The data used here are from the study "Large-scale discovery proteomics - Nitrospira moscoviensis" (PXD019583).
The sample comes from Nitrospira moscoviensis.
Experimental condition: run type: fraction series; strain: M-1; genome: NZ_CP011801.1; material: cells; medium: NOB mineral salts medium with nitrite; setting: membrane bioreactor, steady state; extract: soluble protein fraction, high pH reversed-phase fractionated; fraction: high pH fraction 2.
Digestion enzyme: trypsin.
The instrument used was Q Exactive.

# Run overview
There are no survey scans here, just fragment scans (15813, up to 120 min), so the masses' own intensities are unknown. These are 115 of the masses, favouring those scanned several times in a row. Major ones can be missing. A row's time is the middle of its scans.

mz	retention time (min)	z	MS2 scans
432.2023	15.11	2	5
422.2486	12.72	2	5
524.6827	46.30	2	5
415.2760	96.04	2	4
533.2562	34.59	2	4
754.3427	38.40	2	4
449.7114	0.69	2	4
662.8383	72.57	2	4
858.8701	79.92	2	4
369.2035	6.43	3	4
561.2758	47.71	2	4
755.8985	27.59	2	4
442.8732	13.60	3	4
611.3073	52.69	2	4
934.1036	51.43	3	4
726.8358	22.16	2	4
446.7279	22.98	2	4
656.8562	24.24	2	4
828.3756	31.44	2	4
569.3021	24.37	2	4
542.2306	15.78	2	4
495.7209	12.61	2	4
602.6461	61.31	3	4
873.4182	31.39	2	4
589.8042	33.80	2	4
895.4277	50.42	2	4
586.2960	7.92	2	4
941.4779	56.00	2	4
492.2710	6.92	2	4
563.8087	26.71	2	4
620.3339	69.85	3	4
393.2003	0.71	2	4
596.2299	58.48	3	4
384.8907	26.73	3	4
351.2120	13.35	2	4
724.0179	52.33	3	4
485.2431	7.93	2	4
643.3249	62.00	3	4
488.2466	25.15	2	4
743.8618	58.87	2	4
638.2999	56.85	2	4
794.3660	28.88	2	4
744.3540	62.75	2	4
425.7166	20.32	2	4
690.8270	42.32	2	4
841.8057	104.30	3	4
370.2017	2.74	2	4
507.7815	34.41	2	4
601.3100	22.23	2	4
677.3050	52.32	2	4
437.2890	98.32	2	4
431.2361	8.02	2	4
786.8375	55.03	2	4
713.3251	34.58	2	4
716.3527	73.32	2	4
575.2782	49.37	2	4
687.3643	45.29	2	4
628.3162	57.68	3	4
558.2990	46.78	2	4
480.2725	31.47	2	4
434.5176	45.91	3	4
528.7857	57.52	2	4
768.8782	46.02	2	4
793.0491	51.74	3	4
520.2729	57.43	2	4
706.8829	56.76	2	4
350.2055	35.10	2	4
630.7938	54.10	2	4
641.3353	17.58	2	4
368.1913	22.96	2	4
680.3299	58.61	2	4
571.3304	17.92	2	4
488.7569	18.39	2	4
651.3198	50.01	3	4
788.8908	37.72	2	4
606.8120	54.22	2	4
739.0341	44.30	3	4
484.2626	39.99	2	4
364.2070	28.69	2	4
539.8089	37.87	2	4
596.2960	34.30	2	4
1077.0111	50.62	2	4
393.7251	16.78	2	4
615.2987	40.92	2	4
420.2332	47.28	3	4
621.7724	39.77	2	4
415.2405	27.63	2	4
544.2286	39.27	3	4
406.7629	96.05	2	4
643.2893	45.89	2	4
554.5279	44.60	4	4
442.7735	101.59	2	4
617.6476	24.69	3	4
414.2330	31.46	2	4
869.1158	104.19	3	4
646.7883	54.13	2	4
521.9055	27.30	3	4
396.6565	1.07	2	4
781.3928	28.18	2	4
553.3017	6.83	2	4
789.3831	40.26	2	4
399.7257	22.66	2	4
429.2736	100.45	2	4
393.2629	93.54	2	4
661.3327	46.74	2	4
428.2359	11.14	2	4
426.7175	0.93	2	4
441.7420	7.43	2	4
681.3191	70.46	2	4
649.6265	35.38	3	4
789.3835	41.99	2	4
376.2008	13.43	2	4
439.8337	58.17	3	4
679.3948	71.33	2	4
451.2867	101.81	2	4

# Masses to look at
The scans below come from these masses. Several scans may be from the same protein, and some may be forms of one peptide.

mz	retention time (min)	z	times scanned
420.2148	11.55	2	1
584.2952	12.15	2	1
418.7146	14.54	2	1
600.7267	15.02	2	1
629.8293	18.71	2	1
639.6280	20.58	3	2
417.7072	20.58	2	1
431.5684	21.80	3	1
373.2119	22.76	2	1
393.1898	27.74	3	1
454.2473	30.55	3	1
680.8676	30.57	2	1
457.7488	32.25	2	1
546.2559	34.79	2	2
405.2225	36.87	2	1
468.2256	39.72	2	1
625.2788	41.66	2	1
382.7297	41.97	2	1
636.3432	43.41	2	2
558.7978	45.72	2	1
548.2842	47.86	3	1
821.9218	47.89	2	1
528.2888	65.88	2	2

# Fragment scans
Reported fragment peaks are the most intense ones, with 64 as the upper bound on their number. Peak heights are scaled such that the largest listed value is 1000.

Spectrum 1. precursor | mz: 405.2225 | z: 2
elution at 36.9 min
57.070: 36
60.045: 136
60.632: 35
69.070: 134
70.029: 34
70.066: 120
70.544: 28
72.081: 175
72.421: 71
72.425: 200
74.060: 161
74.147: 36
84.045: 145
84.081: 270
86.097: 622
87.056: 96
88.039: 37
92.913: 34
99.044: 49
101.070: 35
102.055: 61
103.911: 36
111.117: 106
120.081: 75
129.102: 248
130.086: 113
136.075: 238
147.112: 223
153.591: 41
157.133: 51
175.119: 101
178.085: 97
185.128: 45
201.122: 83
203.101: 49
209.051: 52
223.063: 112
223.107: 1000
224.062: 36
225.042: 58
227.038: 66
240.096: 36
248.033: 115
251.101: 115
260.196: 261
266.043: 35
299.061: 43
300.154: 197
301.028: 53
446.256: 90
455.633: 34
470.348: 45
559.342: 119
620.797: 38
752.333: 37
Matched peaks: 60.05: a1, 84.08: Imm-K-17, 86.10: Imm-L/I, 88.04: Imm-D, 129.10: y1-18, 130.09: y1-17, 136.08: Imm-Y, 147.11: y1, 157.13: internal LA-28, 185.13: internal LA, 223.11: a2, 251.10: b2, 260.20: y2, 300.15: internal LAD, 446.26: y4, 559.34: y5
Best match: SYLADLK
Confidence: probable, 95%
Close rivals: none close

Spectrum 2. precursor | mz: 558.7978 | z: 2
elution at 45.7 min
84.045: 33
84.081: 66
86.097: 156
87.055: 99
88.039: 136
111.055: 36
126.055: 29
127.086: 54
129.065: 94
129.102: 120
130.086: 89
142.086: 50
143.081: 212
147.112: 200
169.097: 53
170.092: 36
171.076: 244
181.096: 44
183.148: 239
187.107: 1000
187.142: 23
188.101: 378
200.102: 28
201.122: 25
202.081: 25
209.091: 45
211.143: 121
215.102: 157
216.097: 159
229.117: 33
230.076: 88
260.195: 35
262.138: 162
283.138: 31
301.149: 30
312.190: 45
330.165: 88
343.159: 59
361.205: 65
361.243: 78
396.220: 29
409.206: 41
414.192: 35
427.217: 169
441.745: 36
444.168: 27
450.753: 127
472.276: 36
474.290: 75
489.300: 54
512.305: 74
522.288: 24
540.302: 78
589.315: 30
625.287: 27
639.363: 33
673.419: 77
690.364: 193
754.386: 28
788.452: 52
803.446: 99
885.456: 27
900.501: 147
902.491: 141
Matched peaks: 84.05: Imm-Q-17, 84.08: Imm-K-17, 86.10: Imm-L/I, 87.06: Imm-N, 88.04: a1, 129.10: y1-18, 130.09: y1-17, 147.11: y1, 187.11: a2, 215.10: b2, 260.20: y2, 301.15: a3, 343.16: internal NDL, 361.24: y3, 444.17: b4, 472.28: y4-17, 489.30: y4, 673.42: y6, 788.45: y7, 885.46: y8-17, 902.49: y8
Best match: DVNDLAQTIK
Confidence: secure, 99%
Close rivals: none close
Likely interfering peptide: NTPLTDIVDK [z=2] - 216.10: b2, 262.14: y2, 361.21: y3, 474.29: y4, 589.32: y5, 690.36: y6, 803.45: y7, 900.50: y8

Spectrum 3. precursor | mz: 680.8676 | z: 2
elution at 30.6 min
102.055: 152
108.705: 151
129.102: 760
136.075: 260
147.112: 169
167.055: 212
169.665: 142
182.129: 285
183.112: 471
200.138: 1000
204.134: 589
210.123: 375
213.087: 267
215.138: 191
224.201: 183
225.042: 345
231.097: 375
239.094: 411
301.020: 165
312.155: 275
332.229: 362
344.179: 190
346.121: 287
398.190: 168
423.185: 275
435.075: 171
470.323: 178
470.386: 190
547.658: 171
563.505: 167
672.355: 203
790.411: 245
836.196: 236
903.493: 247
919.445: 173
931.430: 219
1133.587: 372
Matched peaks: 102.06: Imm-E, 129.10: y1-18, 147.11: y1, 200.14: a2, 204.13: y2, 210.12: b2-18, 312.16: b3-17, 332.23: y3, 344.18: internal TEL, 346.12: internal TED, 672.36: b6
Best match: QVTELTEDIKGK
Confidence: probable, 90%
Close rivals: none close

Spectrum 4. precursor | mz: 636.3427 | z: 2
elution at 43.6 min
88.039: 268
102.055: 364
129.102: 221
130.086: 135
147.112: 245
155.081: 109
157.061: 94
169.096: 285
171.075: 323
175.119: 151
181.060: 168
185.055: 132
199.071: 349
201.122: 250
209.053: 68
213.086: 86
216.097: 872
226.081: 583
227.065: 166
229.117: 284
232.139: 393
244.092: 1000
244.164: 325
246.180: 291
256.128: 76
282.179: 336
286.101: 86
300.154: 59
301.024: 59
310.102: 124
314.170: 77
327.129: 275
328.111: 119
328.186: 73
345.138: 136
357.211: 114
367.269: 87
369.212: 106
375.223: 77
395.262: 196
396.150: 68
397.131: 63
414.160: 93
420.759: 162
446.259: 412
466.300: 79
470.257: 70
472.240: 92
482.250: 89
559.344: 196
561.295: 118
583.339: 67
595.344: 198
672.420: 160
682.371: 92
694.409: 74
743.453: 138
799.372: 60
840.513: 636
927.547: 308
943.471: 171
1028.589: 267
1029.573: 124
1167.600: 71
Matched peaks: 102.06: Imm-E, 129.10: y1-18, 130.09: y1-17, 147.11: y1, 169.10: internal PA, 201.12: internal EV-28, 216.10: a2, 226.08: b2-18, 227.07: b2-17, 229.12: internal EV, 244.09: b2, 246.18: y2, 256.13: internal SPA, 282.18: internal PAL, 300.15: internal AEV, 314.17: internal IAE, 327.13: b3-18, 328.11: b3-17, 345.14: b3, 357.21: y3-18, 369.21: internal SPAL, 375.22: y3, 395.26: internal PALI, 414.16: b4-18, 420.76: y8^2+, 446.26: y4, 466.30: internal PALIA, 559.34: y5, 595.34: internal PALIAE, 672.42: y6, 743.45: y7, 840.51: y8, 927.55: y9, 1028.59: y10
Best match: NETSPALIAEVK
Confidence: secure, 99%
Close rivals: none close

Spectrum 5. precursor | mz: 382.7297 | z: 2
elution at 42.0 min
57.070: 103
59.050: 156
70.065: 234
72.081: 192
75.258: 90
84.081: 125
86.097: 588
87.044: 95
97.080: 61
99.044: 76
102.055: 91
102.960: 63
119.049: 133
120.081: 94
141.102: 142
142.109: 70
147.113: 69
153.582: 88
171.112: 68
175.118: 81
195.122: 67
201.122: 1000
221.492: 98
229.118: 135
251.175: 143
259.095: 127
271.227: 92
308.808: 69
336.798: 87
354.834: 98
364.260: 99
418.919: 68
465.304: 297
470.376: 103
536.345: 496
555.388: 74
Matched peaks: -
Best match: no confident match

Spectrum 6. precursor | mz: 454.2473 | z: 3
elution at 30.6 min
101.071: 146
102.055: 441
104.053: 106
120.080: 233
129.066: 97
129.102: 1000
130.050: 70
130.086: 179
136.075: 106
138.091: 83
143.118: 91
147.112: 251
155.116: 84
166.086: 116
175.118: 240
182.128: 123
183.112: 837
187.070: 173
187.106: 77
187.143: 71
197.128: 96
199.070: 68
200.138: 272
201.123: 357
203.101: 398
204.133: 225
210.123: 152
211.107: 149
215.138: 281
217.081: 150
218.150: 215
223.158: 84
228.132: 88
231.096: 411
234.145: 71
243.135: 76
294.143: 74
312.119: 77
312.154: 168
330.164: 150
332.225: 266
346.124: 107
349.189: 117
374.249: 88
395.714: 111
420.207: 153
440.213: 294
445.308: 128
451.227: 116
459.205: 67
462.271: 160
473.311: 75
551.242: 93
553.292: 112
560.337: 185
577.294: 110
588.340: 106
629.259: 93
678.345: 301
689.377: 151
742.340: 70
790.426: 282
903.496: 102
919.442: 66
The same neutral mass as scan 3, in a different charge state and at about the same time. Shared peaks include that scan's y1, y2 and y3.
Matched peaks: 101.07: a1, 102.06: Imm-E, 129.10: y1-18, 130.09: y1-17, 147.11: y1, 187.11: y2-17, 200.14: a2, 204.13: y2, 210.12: b2-18, 211.11: b2-17, 223.16: y4^2+, 228.13: b2, 312.15: b3-17, 332.23: y3, 346.12: internal TED, 395.71: y7^2+, 440.21: b4-18, 445.31: y4, 459.21: internal LTED, 553.29: b5-18, 560.34: y5, 689.38: y6, 790.43: y7, 903.50: y8
Best match: QVTELTEDIKGK
Confidence: secure, 99%
Close rivals: none close
Likely interfering peptide: EVTDLMAK [z=2] - 218.15: y2, 330.16: b3, 349.19: y3, 462.27: y4, 577.29: y5, 678.35: y6

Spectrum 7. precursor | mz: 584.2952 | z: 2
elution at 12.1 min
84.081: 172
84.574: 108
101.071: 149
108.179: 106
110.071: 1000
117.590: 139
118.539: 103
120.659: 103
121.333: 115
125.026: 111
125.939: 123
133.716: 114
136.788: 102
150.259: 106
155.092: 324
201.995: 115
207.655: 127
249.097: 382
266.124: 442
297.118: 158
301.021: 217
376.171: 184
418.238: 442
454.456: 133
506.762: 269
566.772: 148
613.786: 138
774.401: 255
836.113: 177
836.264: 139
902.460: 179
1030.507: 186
Matched peaks: 101.07: Imm-Q, 110.07: Imm-H, 249.10: b2-17, 266.12: b2, 376.17: b3-18, 418.24: y4, 506.76: y10-18^2+, 774.40: y8, 902.46: y9, 1030.51: y10
Best match: HQQGALDVSGR
Confidence: probable, 90%
Close rivals: none close

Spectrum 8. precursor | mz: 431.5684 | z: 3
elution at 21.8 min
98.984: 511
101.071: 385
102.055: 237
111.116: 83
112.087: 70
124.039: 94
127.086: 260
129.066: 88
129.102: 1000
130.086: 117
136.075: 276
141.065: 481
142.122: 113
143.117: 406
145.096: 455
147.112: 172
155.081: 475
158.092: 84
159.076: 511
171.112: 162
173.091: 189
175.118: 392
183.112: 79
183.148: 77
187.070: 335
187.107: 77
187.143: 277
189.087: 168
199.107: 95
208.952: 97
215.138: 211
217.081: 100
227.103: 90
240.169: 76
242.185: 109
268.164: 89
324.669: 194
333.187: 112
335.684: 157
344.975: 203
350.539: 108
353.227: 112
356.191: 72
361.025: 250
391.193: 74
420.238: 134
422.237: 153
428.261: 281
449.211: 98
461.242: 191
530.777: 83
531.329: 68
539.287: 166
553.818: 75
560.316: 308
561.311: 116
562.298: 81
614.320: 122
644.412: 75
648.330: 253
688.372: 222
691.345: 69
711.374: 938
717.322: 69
Matched peaks: 102.06: Imm-E, 112.09: Imm-R-17, 158.09: y1-17, 159.08: a2, 175.12: y1, 187.07: b2, 268.16: internal GPL, 350.54: y10^3+, 353.23: y3-18, 356.19: y7^2+, 420.24: y8^2+, 428.26: y4, 539.29: y5-18, 553.82: y11^2+, 614.32: y6, 711.37: y7
Best match: GEGPLKPGEGPVR
Confidence: secure, 99%
Close rivals: none close

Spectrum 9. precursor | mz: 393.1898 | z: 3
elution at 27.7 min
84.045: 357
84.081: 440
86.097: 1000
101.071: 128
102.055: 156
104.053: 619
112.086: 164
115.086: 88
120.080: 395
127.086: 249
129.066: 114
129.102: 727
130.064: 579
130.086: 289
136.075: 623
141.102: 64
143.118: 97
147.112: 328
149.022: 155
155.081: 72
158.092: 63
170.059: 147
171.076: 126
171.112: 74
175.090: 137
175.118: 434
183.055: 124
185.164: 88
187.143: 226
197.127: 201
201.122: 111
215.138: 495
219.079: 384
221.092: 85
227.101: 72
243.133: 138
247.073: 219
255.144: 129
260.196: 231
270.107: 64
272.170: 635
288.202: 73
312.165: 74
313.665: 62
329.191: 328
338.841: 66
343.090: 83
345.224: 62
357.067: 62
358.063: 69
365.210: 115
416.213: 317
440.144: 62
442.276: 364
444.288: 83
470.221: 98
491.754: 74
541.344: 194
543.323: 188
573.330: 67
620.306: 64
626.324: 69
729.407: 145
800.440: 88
Matched peaks: 84.05: Imm-E-18, 84.08: Imm-K-17, 86.10: Imm-L/I, 102.06: Imm-E, 104.05: Imm-M, 129.10: y1-18, 130.09: y1-17, 147.11: y1, 219.08: a2, 247.07: b2, 260.20: y2, 365.21: y6^2+, 470.22: internal PEKD, 729.41: y6, 800.44: y7
Best match: MDMAPEKDLK
Confidence: secure, 99%
Close rivals: none close

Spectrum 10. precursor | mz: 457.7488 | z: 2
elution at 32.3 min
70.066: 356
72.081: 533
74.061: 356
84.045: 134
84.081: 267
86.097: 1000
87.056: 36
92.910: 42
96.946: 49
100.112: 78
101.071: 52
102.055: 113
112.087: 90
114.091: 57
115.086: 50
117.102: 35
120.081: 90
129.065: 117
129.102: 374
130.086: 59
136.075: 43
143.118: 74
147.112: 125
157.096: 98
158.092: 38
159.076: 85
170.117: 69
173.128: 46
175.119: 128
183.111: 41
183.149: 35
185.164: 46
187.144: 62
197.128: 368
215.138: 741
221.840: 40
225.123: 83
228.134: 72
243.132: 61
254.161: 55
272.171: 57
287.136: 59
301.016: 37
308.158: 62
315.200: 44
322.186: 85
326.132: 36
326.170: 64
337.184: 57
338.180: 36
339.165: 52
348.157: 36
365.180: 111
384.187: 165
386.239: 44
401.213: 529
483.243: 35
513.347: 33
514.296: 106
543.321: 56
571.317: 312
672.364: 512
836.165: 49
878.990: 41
Matched peaks: 70.07: Imm-P, 74.06: Imm-T, 84.05: Imm-E-18, 86.10: Imm-L/I, 102.06: a1, 112.09: Imm-R-17, 159.08: internal TG, 215.14: a2, 225.12: b2-18, 243.13: b2, 254.16: internal PR, 287.14: y2-17, 326.17: b3-18, 384.19: y3-17, 401.21: y3, 514.30: y4, 571.32: y5, 672.36: y6
Best match: EITGLPRE
Confidence: probable, 90%
Close rivals: none close

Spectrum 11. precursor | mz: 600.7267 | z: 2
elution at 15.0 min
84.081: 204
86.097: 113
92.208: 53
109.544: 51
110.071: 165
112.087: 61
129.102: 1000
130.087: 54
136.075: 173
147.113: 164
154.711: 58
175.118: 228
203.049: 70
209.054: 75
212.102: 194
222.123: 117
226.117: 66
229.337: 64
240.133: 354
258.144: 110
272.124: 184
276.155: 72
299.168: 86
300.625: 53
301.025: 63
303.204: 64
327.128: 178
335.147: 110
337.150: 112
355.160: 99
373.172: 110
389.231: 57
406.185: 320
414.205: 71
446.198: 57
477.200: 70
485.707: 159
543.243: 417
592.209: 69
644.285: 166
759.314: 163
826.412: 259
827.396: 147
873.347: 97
Matched peaks: -
Best match: no reliable match

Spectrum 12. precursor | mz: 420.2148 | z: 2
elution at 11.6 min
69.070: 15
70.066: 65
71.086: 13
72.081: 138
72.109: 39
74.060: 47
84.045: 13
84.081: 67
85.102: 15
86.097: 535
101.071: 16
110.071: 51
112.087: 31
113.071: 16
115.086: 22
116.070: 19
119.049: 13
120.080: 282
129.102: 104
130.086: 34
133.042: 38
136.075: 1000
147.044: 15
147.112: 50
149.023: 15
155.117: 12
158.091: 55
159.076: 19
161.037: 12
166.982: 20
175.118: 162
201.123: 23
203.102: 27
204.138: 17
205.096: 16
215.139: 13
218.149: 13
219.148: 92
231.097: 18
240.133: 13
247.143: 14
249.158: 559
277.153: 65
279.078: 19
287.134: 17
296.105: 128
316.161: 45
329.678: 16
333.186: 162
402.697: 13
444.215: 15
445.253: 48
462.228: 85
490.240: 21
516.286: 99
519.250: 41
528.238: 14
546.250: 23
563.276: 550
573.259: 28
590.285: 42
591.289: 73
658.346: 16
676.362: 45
Matched peaks: 74.06: Imm-T, 84.05: Imm-E-18, 86.10: Imm-L/I, 112.09: Imm-R-17, 136.08: Imm-Y, 158.09: y1-17, 159.08: internal GT, 175.12: y1, 203.10: internal TE-28, 215.14: internal IT, 231.10: internal TE, 249.16: a2, 277.15: b2, 316.16: y3-17, 329.68: y6-18^2+, 333.19: y3, 444.22: y4-18, 462.23: y4, 546.25: b5-18, 563.28: y5, 658.35: y6-18, 676.36: y6
Best match: YITEGTR
Confidence: secure, 99%
Close rivals: none close

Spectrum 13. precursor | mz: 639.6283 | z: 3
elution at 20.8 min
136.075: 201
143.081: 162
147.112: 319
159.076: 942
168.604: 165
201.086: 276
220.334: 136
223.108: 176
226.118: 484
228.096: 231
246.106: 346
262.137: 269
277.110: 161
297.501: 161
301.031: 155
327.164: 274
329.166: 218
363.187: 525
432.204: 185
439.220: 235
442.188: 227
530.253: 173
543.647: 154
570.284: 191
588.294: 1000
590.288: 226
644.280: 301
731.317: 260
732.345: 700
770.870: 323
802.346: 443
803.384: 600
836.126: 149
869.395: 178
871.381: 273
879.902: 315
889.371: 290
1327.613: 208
Matched peaks: 147.11: y1, 159.08: b2, 226.12: internal PQ, 228.10: b3-18, 246.11: b3, 262.14: y2, 327.16: internal PQT, 329.17: y6-18^2+, 363.19: y3, 442.19: internal PQTD, 570.28: y5-18, 588.29: y5, 732.35: y7, 770.87: y15^2+, 802.35: b8, 803.38: y8, 879.90: y17^2+, 889.37: b9, 1327.61: y13
Best match: SASMGRPDSPQAGSPQTDK
Confidence: secure, 99%
Close rivals: none close

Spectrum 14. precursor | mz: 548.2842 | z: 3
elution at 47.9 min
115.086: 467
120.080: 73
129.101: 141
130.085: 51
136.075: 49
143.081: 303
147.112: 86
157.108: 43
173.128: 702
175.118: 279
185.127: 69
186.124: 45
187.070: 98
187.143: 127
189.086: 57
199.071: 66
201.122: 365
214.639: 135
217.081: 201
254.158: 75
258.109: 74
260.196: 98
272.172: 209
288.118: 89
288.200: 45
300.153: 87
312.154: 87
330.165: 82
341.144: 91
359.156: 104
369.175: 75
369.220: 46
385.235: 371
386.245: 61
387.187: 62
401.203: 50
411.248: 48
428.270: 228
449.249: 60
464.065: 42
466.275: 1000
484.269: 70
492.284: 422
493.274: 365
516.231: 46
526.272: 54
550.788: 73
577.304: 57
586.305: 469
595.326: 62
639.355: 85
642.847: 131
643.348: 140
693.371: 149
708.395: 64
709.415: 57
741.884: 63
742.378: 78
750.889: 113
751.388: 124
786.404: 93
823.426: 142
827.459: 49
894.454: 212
Matched peaks: 115.09: a2, 143.08: b2, 157.11: y1-18, 175.12: y1, 185.13: internal IA, 187.07: internal AD, 189.09: internal DT-28, 199.07: internal DT-18, 214.64: y3^2+, 217.08: internal DT, 254.16: y2-18, 258.11: b3, 272.17: y2, 288.12: internal ADT, 300.15: internal IAD, 312.15: internal DTI-18, 330.17: internal DTI, 341.14: b4-18, 359.16: b4, 385.24: y6^2+, 401.20: internal ADTI, 411.25: y3-17, 428.27: y3, 484.27: y8-18^2+, 493.27: y8^2+, 526.27: y4-17, 550.79: y9^2+, 577.30: y10-18^2+, 586.31: y10^2+, 639.36: y5-17, 642.85: y11^2+, 643.35: y11^2+ 13C, 693.37: y12^2+, 741.88: y13-18^2+, 742.38: y13-17^2+, 750.89: y13^2+, 751.39: y13^2+ 13C, 786.40: y14^2+
Best match: AADTIADTDLIDRPR
Confidence: secure, 99%
Close rivals: none close

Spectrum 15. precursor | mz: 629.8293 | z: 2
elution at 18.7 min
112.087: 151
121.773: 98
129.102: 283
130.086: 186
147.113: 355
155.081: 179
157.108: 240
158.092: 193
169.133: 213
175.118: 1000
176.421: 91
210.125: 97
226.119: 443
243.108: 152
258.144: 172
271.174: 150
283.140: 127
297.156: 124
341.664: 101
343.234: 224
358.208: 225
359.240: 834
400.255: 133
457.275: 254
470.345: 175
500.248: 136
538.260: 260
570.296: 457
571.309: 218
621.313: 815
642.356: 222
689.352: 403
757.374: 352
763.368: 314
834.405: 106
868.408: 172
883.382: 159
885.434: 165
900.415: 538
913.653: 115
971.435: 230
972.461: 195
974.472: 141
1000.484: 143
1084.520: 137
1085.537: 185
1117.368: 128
Matched peaks: 112.09: Imm-R-17, 157.11: y1-18, 158.09: y1-17, 175.12: y1, 271.17: y2-17, 359.24: y3, 570.30: b5, 621.31: prec-17^2+, 689.35: y6, 883.38: b8-17, 900.42: b8, 971.44: b9, 974.47: y9, 1084.52: b10, 1085.54: y10-17
Best match: RQGLDQSDAIR
Confidence: probable, 90%
Close rivals: none close
Likely interfering peptide: SGLNQDANGGPVK [z=2] - 147.11: y1, 258.14: b3, 343.23: y3, 400.26: y4, 457.28: y5, 642.36: y7, 757.37: y8, 885.43: y9

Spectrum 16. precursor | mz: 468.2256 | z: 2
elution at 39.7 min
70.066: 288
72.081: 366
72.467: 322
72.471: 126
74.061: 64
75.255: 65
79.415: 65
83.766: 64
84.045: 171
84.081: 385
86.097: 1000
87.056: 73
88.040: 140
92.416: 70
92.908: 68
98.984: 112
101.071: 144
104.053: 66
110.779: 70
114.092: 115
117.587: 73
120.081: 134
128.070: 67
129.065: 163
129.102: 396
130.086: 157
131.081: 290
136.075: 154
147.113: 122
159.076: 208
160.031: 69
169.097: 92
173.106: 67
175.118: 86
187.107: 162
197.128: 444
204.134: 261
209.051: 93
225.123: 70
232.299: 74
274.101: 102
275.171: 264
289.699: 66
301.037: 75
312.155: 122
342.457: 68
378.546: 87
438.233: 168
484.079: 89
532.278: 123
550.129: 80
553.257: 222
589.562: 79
Matched peaks: 84.05: a1, 84.08: Imm-K-17, 86.10: Imm-L/I, 88.04: Imm-D, 101.07: Imm-Q, 129.10: y1-18, 130.09: y1-17, 136.08: Imm-Y, 147.11: y1, 187.11: y2-17, 197.13: a2, 204.13: y2, 225.12: b2, 274.10: internal SAD, 275.17: y3, 312.16: b3, 438.23: y4, 553.26: y5
Best match: [-17.0265]-QISADYAGK
Confidence: secure, 99%
Close rivals: none close

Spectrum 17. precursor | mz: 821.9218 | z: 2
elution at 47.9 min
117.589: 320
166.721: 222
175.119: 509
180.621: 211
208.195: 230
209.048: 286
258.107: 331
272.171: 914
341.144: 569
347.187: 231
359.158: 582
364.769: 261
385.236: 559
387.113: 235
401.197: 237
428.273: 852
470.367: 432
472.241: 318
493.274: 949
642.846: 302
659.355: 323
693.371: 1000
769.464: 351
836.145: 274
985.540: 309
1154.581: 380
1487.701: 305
Same neutral mass as scan 14, in a different charge state and at about the same time. Recurring here: scan 14's b3, b4, y1, y2, y3, y8^2+, y11^2+ and y12^2+.
Matched peaks: 175.12: y1, 258.11: b3, 272.17: y2, 341.14: b4-18, 359.16: b4, 428.27: y3, 472.24: b5, 493.27: y8^2+, 642.85: y11^2+, 693.37: y12^2+, 769.46: y6, 985.54: y8, 1154.58: y10-17
Best match: AADTIADTDLIDRPR
Confidence: secure, 99%
Close rivals: none close

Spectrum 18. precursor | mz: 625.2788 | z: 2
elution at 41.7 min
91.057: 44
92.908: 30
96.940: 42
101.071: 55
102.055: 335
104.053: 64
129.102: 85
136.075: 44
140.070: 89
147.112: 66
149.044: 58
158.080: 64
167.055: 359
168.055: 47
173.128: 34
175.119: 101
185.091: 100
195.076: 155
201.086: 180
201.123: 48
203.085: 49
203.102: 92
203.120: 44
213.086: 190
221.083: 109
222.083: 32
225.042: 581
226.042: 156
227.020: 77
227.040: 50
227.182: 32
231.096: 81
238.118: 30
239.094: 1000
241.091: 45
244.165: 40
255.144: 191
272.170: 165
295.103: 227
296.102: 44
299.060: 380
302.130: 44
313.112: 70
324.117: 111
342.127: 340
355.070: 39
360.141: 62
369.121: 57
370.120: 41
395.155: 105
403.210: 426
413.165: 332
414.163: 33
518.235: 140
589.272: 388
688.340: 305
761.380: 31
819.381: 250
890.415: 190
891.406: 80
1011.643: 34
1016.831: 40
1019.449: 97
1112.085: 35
Matched peaks: 102.06: a1, 104.05: Imm-M, 175.12: y1, 201.09: internal EA, 203.09: internal AM, 203.10: a2, 213.09: b2-18, 231.10: b2, 255.14: y2-17, 272.17: y2, 302.13: internal TEA, 342.13: b3-18, 360.14: b3, 403.21: y3, 413.17: b4-18, 518.24: y4, 589.27: y5, 688.34: y6, 819.38: y7, 890.42: y8, 1019.45: y9
Best match: ETEAMVADMPR
Confidence: secure, 99%
Close rivals: none close

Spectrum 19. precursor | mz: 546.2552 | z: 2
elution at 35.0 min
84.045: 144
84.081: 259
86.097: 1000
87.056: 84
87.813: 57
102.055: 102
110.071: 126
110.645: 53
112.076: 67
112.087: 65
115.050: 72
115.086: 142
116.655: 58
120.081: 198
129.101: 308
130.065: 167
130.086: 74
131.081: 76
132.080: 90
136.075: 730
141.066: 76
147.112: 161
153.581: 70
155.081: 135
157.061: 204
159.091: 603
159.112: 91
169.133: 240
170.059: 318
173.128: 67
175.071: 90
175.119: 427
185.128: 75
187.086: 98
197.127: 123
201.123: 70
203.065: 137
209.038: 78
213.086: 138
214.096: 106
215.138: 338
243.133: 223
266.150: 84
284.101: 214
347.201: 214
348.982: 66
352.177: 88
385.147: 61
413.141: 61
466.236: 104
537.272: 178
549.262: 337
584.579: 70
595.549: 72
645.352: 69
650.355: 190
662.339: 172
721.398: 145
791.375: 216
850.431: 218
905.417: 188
Matched peaks: 84.05: Imm-E-18, 86.10: Imm-L/I, 87.06: Imm-N, 102.06: Imm-E, 112.09: Imm-R-17, 159.09: Imm-W, 175.12: y1, 284.10: b2-17, 347.20: y3, 413.14: b3-17, 549.26: y5, 662.34: y6, 791.38: y7, 905.42: y8
Best match: WNELSDATR
Confidence: secure, 99%
Close rivals: none close
Likely interfering peptide: LEEALAYQR [z=2] - 243.13: b2, 466.24: y3, 537.27: y4, 650.36: y5, 850.43: y7

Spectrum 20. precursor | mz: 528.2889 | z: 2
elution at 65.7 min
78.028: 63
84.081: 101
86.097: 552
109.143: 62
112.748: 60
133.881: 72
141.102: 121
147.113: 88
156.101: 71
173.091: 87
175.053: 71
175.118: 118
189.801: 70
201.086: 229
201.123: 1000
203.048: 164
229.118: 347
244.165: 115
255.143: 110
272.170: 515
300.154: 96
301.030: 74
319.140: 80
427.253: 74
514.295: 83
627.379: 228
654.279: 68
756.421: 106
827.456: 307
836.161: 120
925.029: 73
Matched peaks: 86.10: Imm-L/I, 173.09: internal AE-28, 175.12: y1, 201.09: internal AE, 201.12: a2, 229.12: b2, 255.14: y2-17, 272.17: y2, 300.15: b3, 427.25: internal IAEI, 514.30: y4, 627.38: y5, 756.42: y6, 827.46: y7
Best match: DIAEILEPR
Confidence: secure, 99%
Close rivals: none close

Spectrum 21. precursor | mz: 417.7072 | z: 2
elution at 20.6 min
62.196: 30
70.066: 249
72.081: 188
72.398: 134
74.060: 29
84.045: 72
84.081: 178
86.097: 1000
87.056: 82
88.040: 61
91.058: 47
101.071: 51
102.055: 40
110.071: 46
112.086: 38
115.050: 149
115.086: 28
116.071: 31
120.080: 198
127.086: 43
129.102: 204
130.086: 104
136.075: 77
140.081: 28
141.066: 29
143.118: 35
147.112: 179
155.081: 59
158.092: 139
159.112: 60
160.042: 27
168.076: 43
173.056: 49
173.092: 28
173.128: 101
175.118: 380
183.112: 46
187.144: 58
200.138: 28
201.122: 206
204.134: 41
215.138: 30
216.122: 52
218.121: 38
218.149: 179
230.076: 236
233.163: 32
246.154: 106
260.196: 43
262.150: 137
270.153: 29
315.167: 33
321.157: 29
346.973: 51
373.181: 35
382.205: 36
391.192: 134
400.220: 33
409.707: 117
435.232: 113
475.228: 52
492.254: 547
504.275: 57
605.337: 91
Matched peaks: 70.07: Imm-P, 86.10: Imm-L/I, 87.06: a2, 88.04: Imm-D, 112.09: Imm-R-17, 115.05: b2, 127.09: internal GP-28, 136.08: Imm-Y, 155.08: internal GP, 158.09: y1-17, 173.06: internal GD, 175.12: y1, 230.08: b3, 321.16: y2-17, 435.23: y3, 475.23: y4-17, 492.25: y4, 605.34: y5
Best match: GGDLGPYR
Confidence: probable, 95%
Close rivals: none close

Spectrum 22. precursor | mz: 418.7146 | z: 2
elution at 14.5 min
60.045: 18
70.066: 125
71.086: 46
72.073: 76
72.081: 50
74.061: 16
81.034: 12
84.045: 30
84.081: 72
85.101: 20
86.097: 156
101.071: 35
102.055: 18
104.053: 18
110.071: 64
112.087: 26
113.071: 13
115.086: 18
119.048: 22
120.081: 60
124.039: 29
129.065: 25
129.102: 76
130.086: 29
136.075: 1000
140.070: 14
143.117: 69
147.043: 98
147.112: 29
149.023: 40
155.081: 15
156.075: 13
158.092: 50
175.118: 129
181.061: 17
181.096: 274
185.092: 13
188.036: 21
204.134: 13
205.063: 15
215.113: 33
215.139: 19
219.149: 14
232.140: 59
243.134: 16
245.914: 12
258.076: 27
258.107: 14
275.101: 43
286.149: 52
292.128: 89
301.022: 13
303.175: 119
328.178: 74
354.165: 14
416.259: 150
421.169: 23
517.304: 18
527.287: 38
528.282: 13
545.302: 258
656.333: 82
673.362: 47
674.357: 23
Matched peaks: 84.05: Imm-E-18, 86.10: Imm-L/I, 101.07: Imm-Q, 102.06: Imm-E, 112.09: Imm-R-17, 129.07: internal AG, 136.08: Imm-Y, 158.09: y1-17, 175.12: y1, 215.11: y2-17, 215.14: internal EI-28, 232.14: y2, 243.13: internal EI, 258.11: internal QE, 275.10: b2-17, 286.15: y3-17, 292.13: b2, 303.18: y3, 328.18: y6-18^2+, 416.26: y4, 421.17: b3, 527.29: y5-18, 528.28: y5-17, 545.30: y5, 656.33: y6-17, 673.36: y6
Best match: YQEIAGR
Confidence: secure, 99%
Close rivals: none close

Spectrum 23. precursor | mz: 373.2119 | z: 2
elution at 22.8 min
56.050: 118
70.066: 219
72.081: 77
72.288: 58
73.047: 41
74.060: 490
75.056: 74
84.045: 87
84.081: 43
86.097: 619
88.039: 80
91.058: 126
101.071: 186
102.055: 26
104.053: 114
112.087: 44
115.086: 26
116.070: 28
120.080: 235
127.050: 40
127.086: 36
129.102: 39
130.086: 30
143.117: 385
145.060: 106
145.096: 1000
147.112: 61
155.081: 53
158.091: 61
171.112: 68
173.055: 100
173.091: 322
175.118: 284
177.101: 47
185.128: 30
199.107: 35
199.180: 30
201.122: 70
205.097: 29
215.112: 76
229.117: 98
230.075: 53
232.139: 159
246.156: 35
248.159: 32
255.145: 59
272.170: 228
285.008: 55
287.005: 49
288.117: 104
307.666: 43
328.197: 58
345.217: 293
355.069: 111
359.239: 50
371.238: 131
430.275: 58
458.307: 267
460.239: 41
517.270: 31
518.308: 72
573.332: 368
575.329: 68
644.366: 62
Matched peaks: 74.06: a1, 86.10: Imm-L/I, 88.04: Imm-D, 112.09: Imm-R-17, 143.12: internal LG-28, 145.10: a2, 155.08: b2-18, 158.09: y1-17, 171.11: internal LG, 173.09: b2, 175.12: y1, 201.12: internal DL-28, 215.11: y2-17, 229.12: internal DL, 232.14: y2, 288.12: b3, 328.20: y3-17, 458.31: y4, 573.33: y5, 644.37: y6
Best match: TADLLGR
Confidence: secure, 99%
Close rivals: none close
Likely interfering peptide: DGGFVPR [z=2] - 173.06: b2, 230.08: b3, 272.17: y2, 371.24: y3, 518.31: y4, 575.33: y5

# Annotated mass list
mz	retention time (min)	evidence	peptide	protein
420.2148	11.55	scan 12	YITEGTR	peptidylprolyl isomerase (A0A0K2GJH1)
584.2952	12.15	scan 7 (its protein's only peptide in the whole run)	HQQGALDVSGR	asnB (rests on one peptide)
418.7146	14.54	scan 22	YQEIAGR	Iron-sulfur cluster carrier protein (A0A0K2G844)
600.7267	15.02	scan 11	unknown	-
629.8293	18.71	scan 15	RQGLDQSDAIR	peptidylprolyl isomerase (A0A0K2GJH1)
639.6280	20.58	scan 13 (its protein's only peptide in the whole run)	SASMGRPDSPQAGSPQTDK	Putative Undecaprenyl-diphosphatase (A0A0K2GGU7) (rests on one peptide)
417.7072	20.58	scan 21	GGDLGPYR	peptidylprolyl isomerase (A0A0K2GJH1)
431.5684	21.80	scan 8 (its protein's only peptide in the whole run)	GEGPLKPGEGPVR	dmpA (rests on one peptide)
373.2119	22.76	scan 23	TADLLGR	trpC
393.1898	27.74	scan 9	MDMAPEKDLK	Iron-sulfur cluster carrier protein (A0A0K2G844)
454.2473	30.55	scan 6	QVTELTEDIKGK	hpt
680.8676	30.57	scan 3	QVTELTEDIKGK	hpt
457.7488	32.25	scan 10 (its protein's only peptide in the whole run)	EITGLPRE	YCII-related domain-containing protein (A0A0K2G7F5) (rests on one peptide)
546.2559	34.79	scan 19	WNELSDATR	peptidylprolyl isomerase (A0A0K2GJH1)
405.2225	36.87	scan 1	SYLADLK	trpC
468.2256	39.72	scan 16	[-17.0265]-QISADYAGK	hpt
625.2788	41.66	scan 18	ETEAMVADMPR	gppA
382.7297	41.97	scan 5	unknown	-
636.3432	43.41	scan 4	NETSPALIAEVK	trpC
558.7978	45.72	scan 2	DVNDLAQTIK	ilvI
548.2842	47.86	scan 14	AADTIADTDLIDRPR	Farnesyl-diphosphate farnesyltransferase (A0A0K2G9E9)
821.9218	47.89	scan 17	AADTIADTDLIDRPR	Farnesyl-diphosphate farnesyltransferase (A0A0K2G9E9)
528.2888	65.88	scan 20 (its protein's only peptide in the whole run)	DIAEILEPR	ftsA (rests on one peptide)

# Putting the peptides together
- Scans 1, 4 and 23: 3 peptides of Indole-3-glycerol phosphate synthase (trpC, A0A0K2GCM6). These scans cover residues 21-27, 48-59 and 261-267 of its 277 residues.
- Scans 3, 6 and 16: 2 peptides of Hypoxanthine phosphoribosyltransferase (hpt, A0A0K2GBF0). These scans cover residues 25-33 and 81-92 of its 180 residues.
- Scans 9 and 22: 2 peptides of Iron-sulfur cluster carrier protein (NITMOv2_0339, A0A0K2G844). These scans cover residues 1-10 and 287-293 of its 308 residues.
- Scans 12, 15, 19 and 21: 4 peptides of peptidylprolyl isomerase (NITMOv2_4628, A0A0K2GJH1). These scans cover residues 53-61, 89-99, 190-197 and 284-290 of its 292 residues.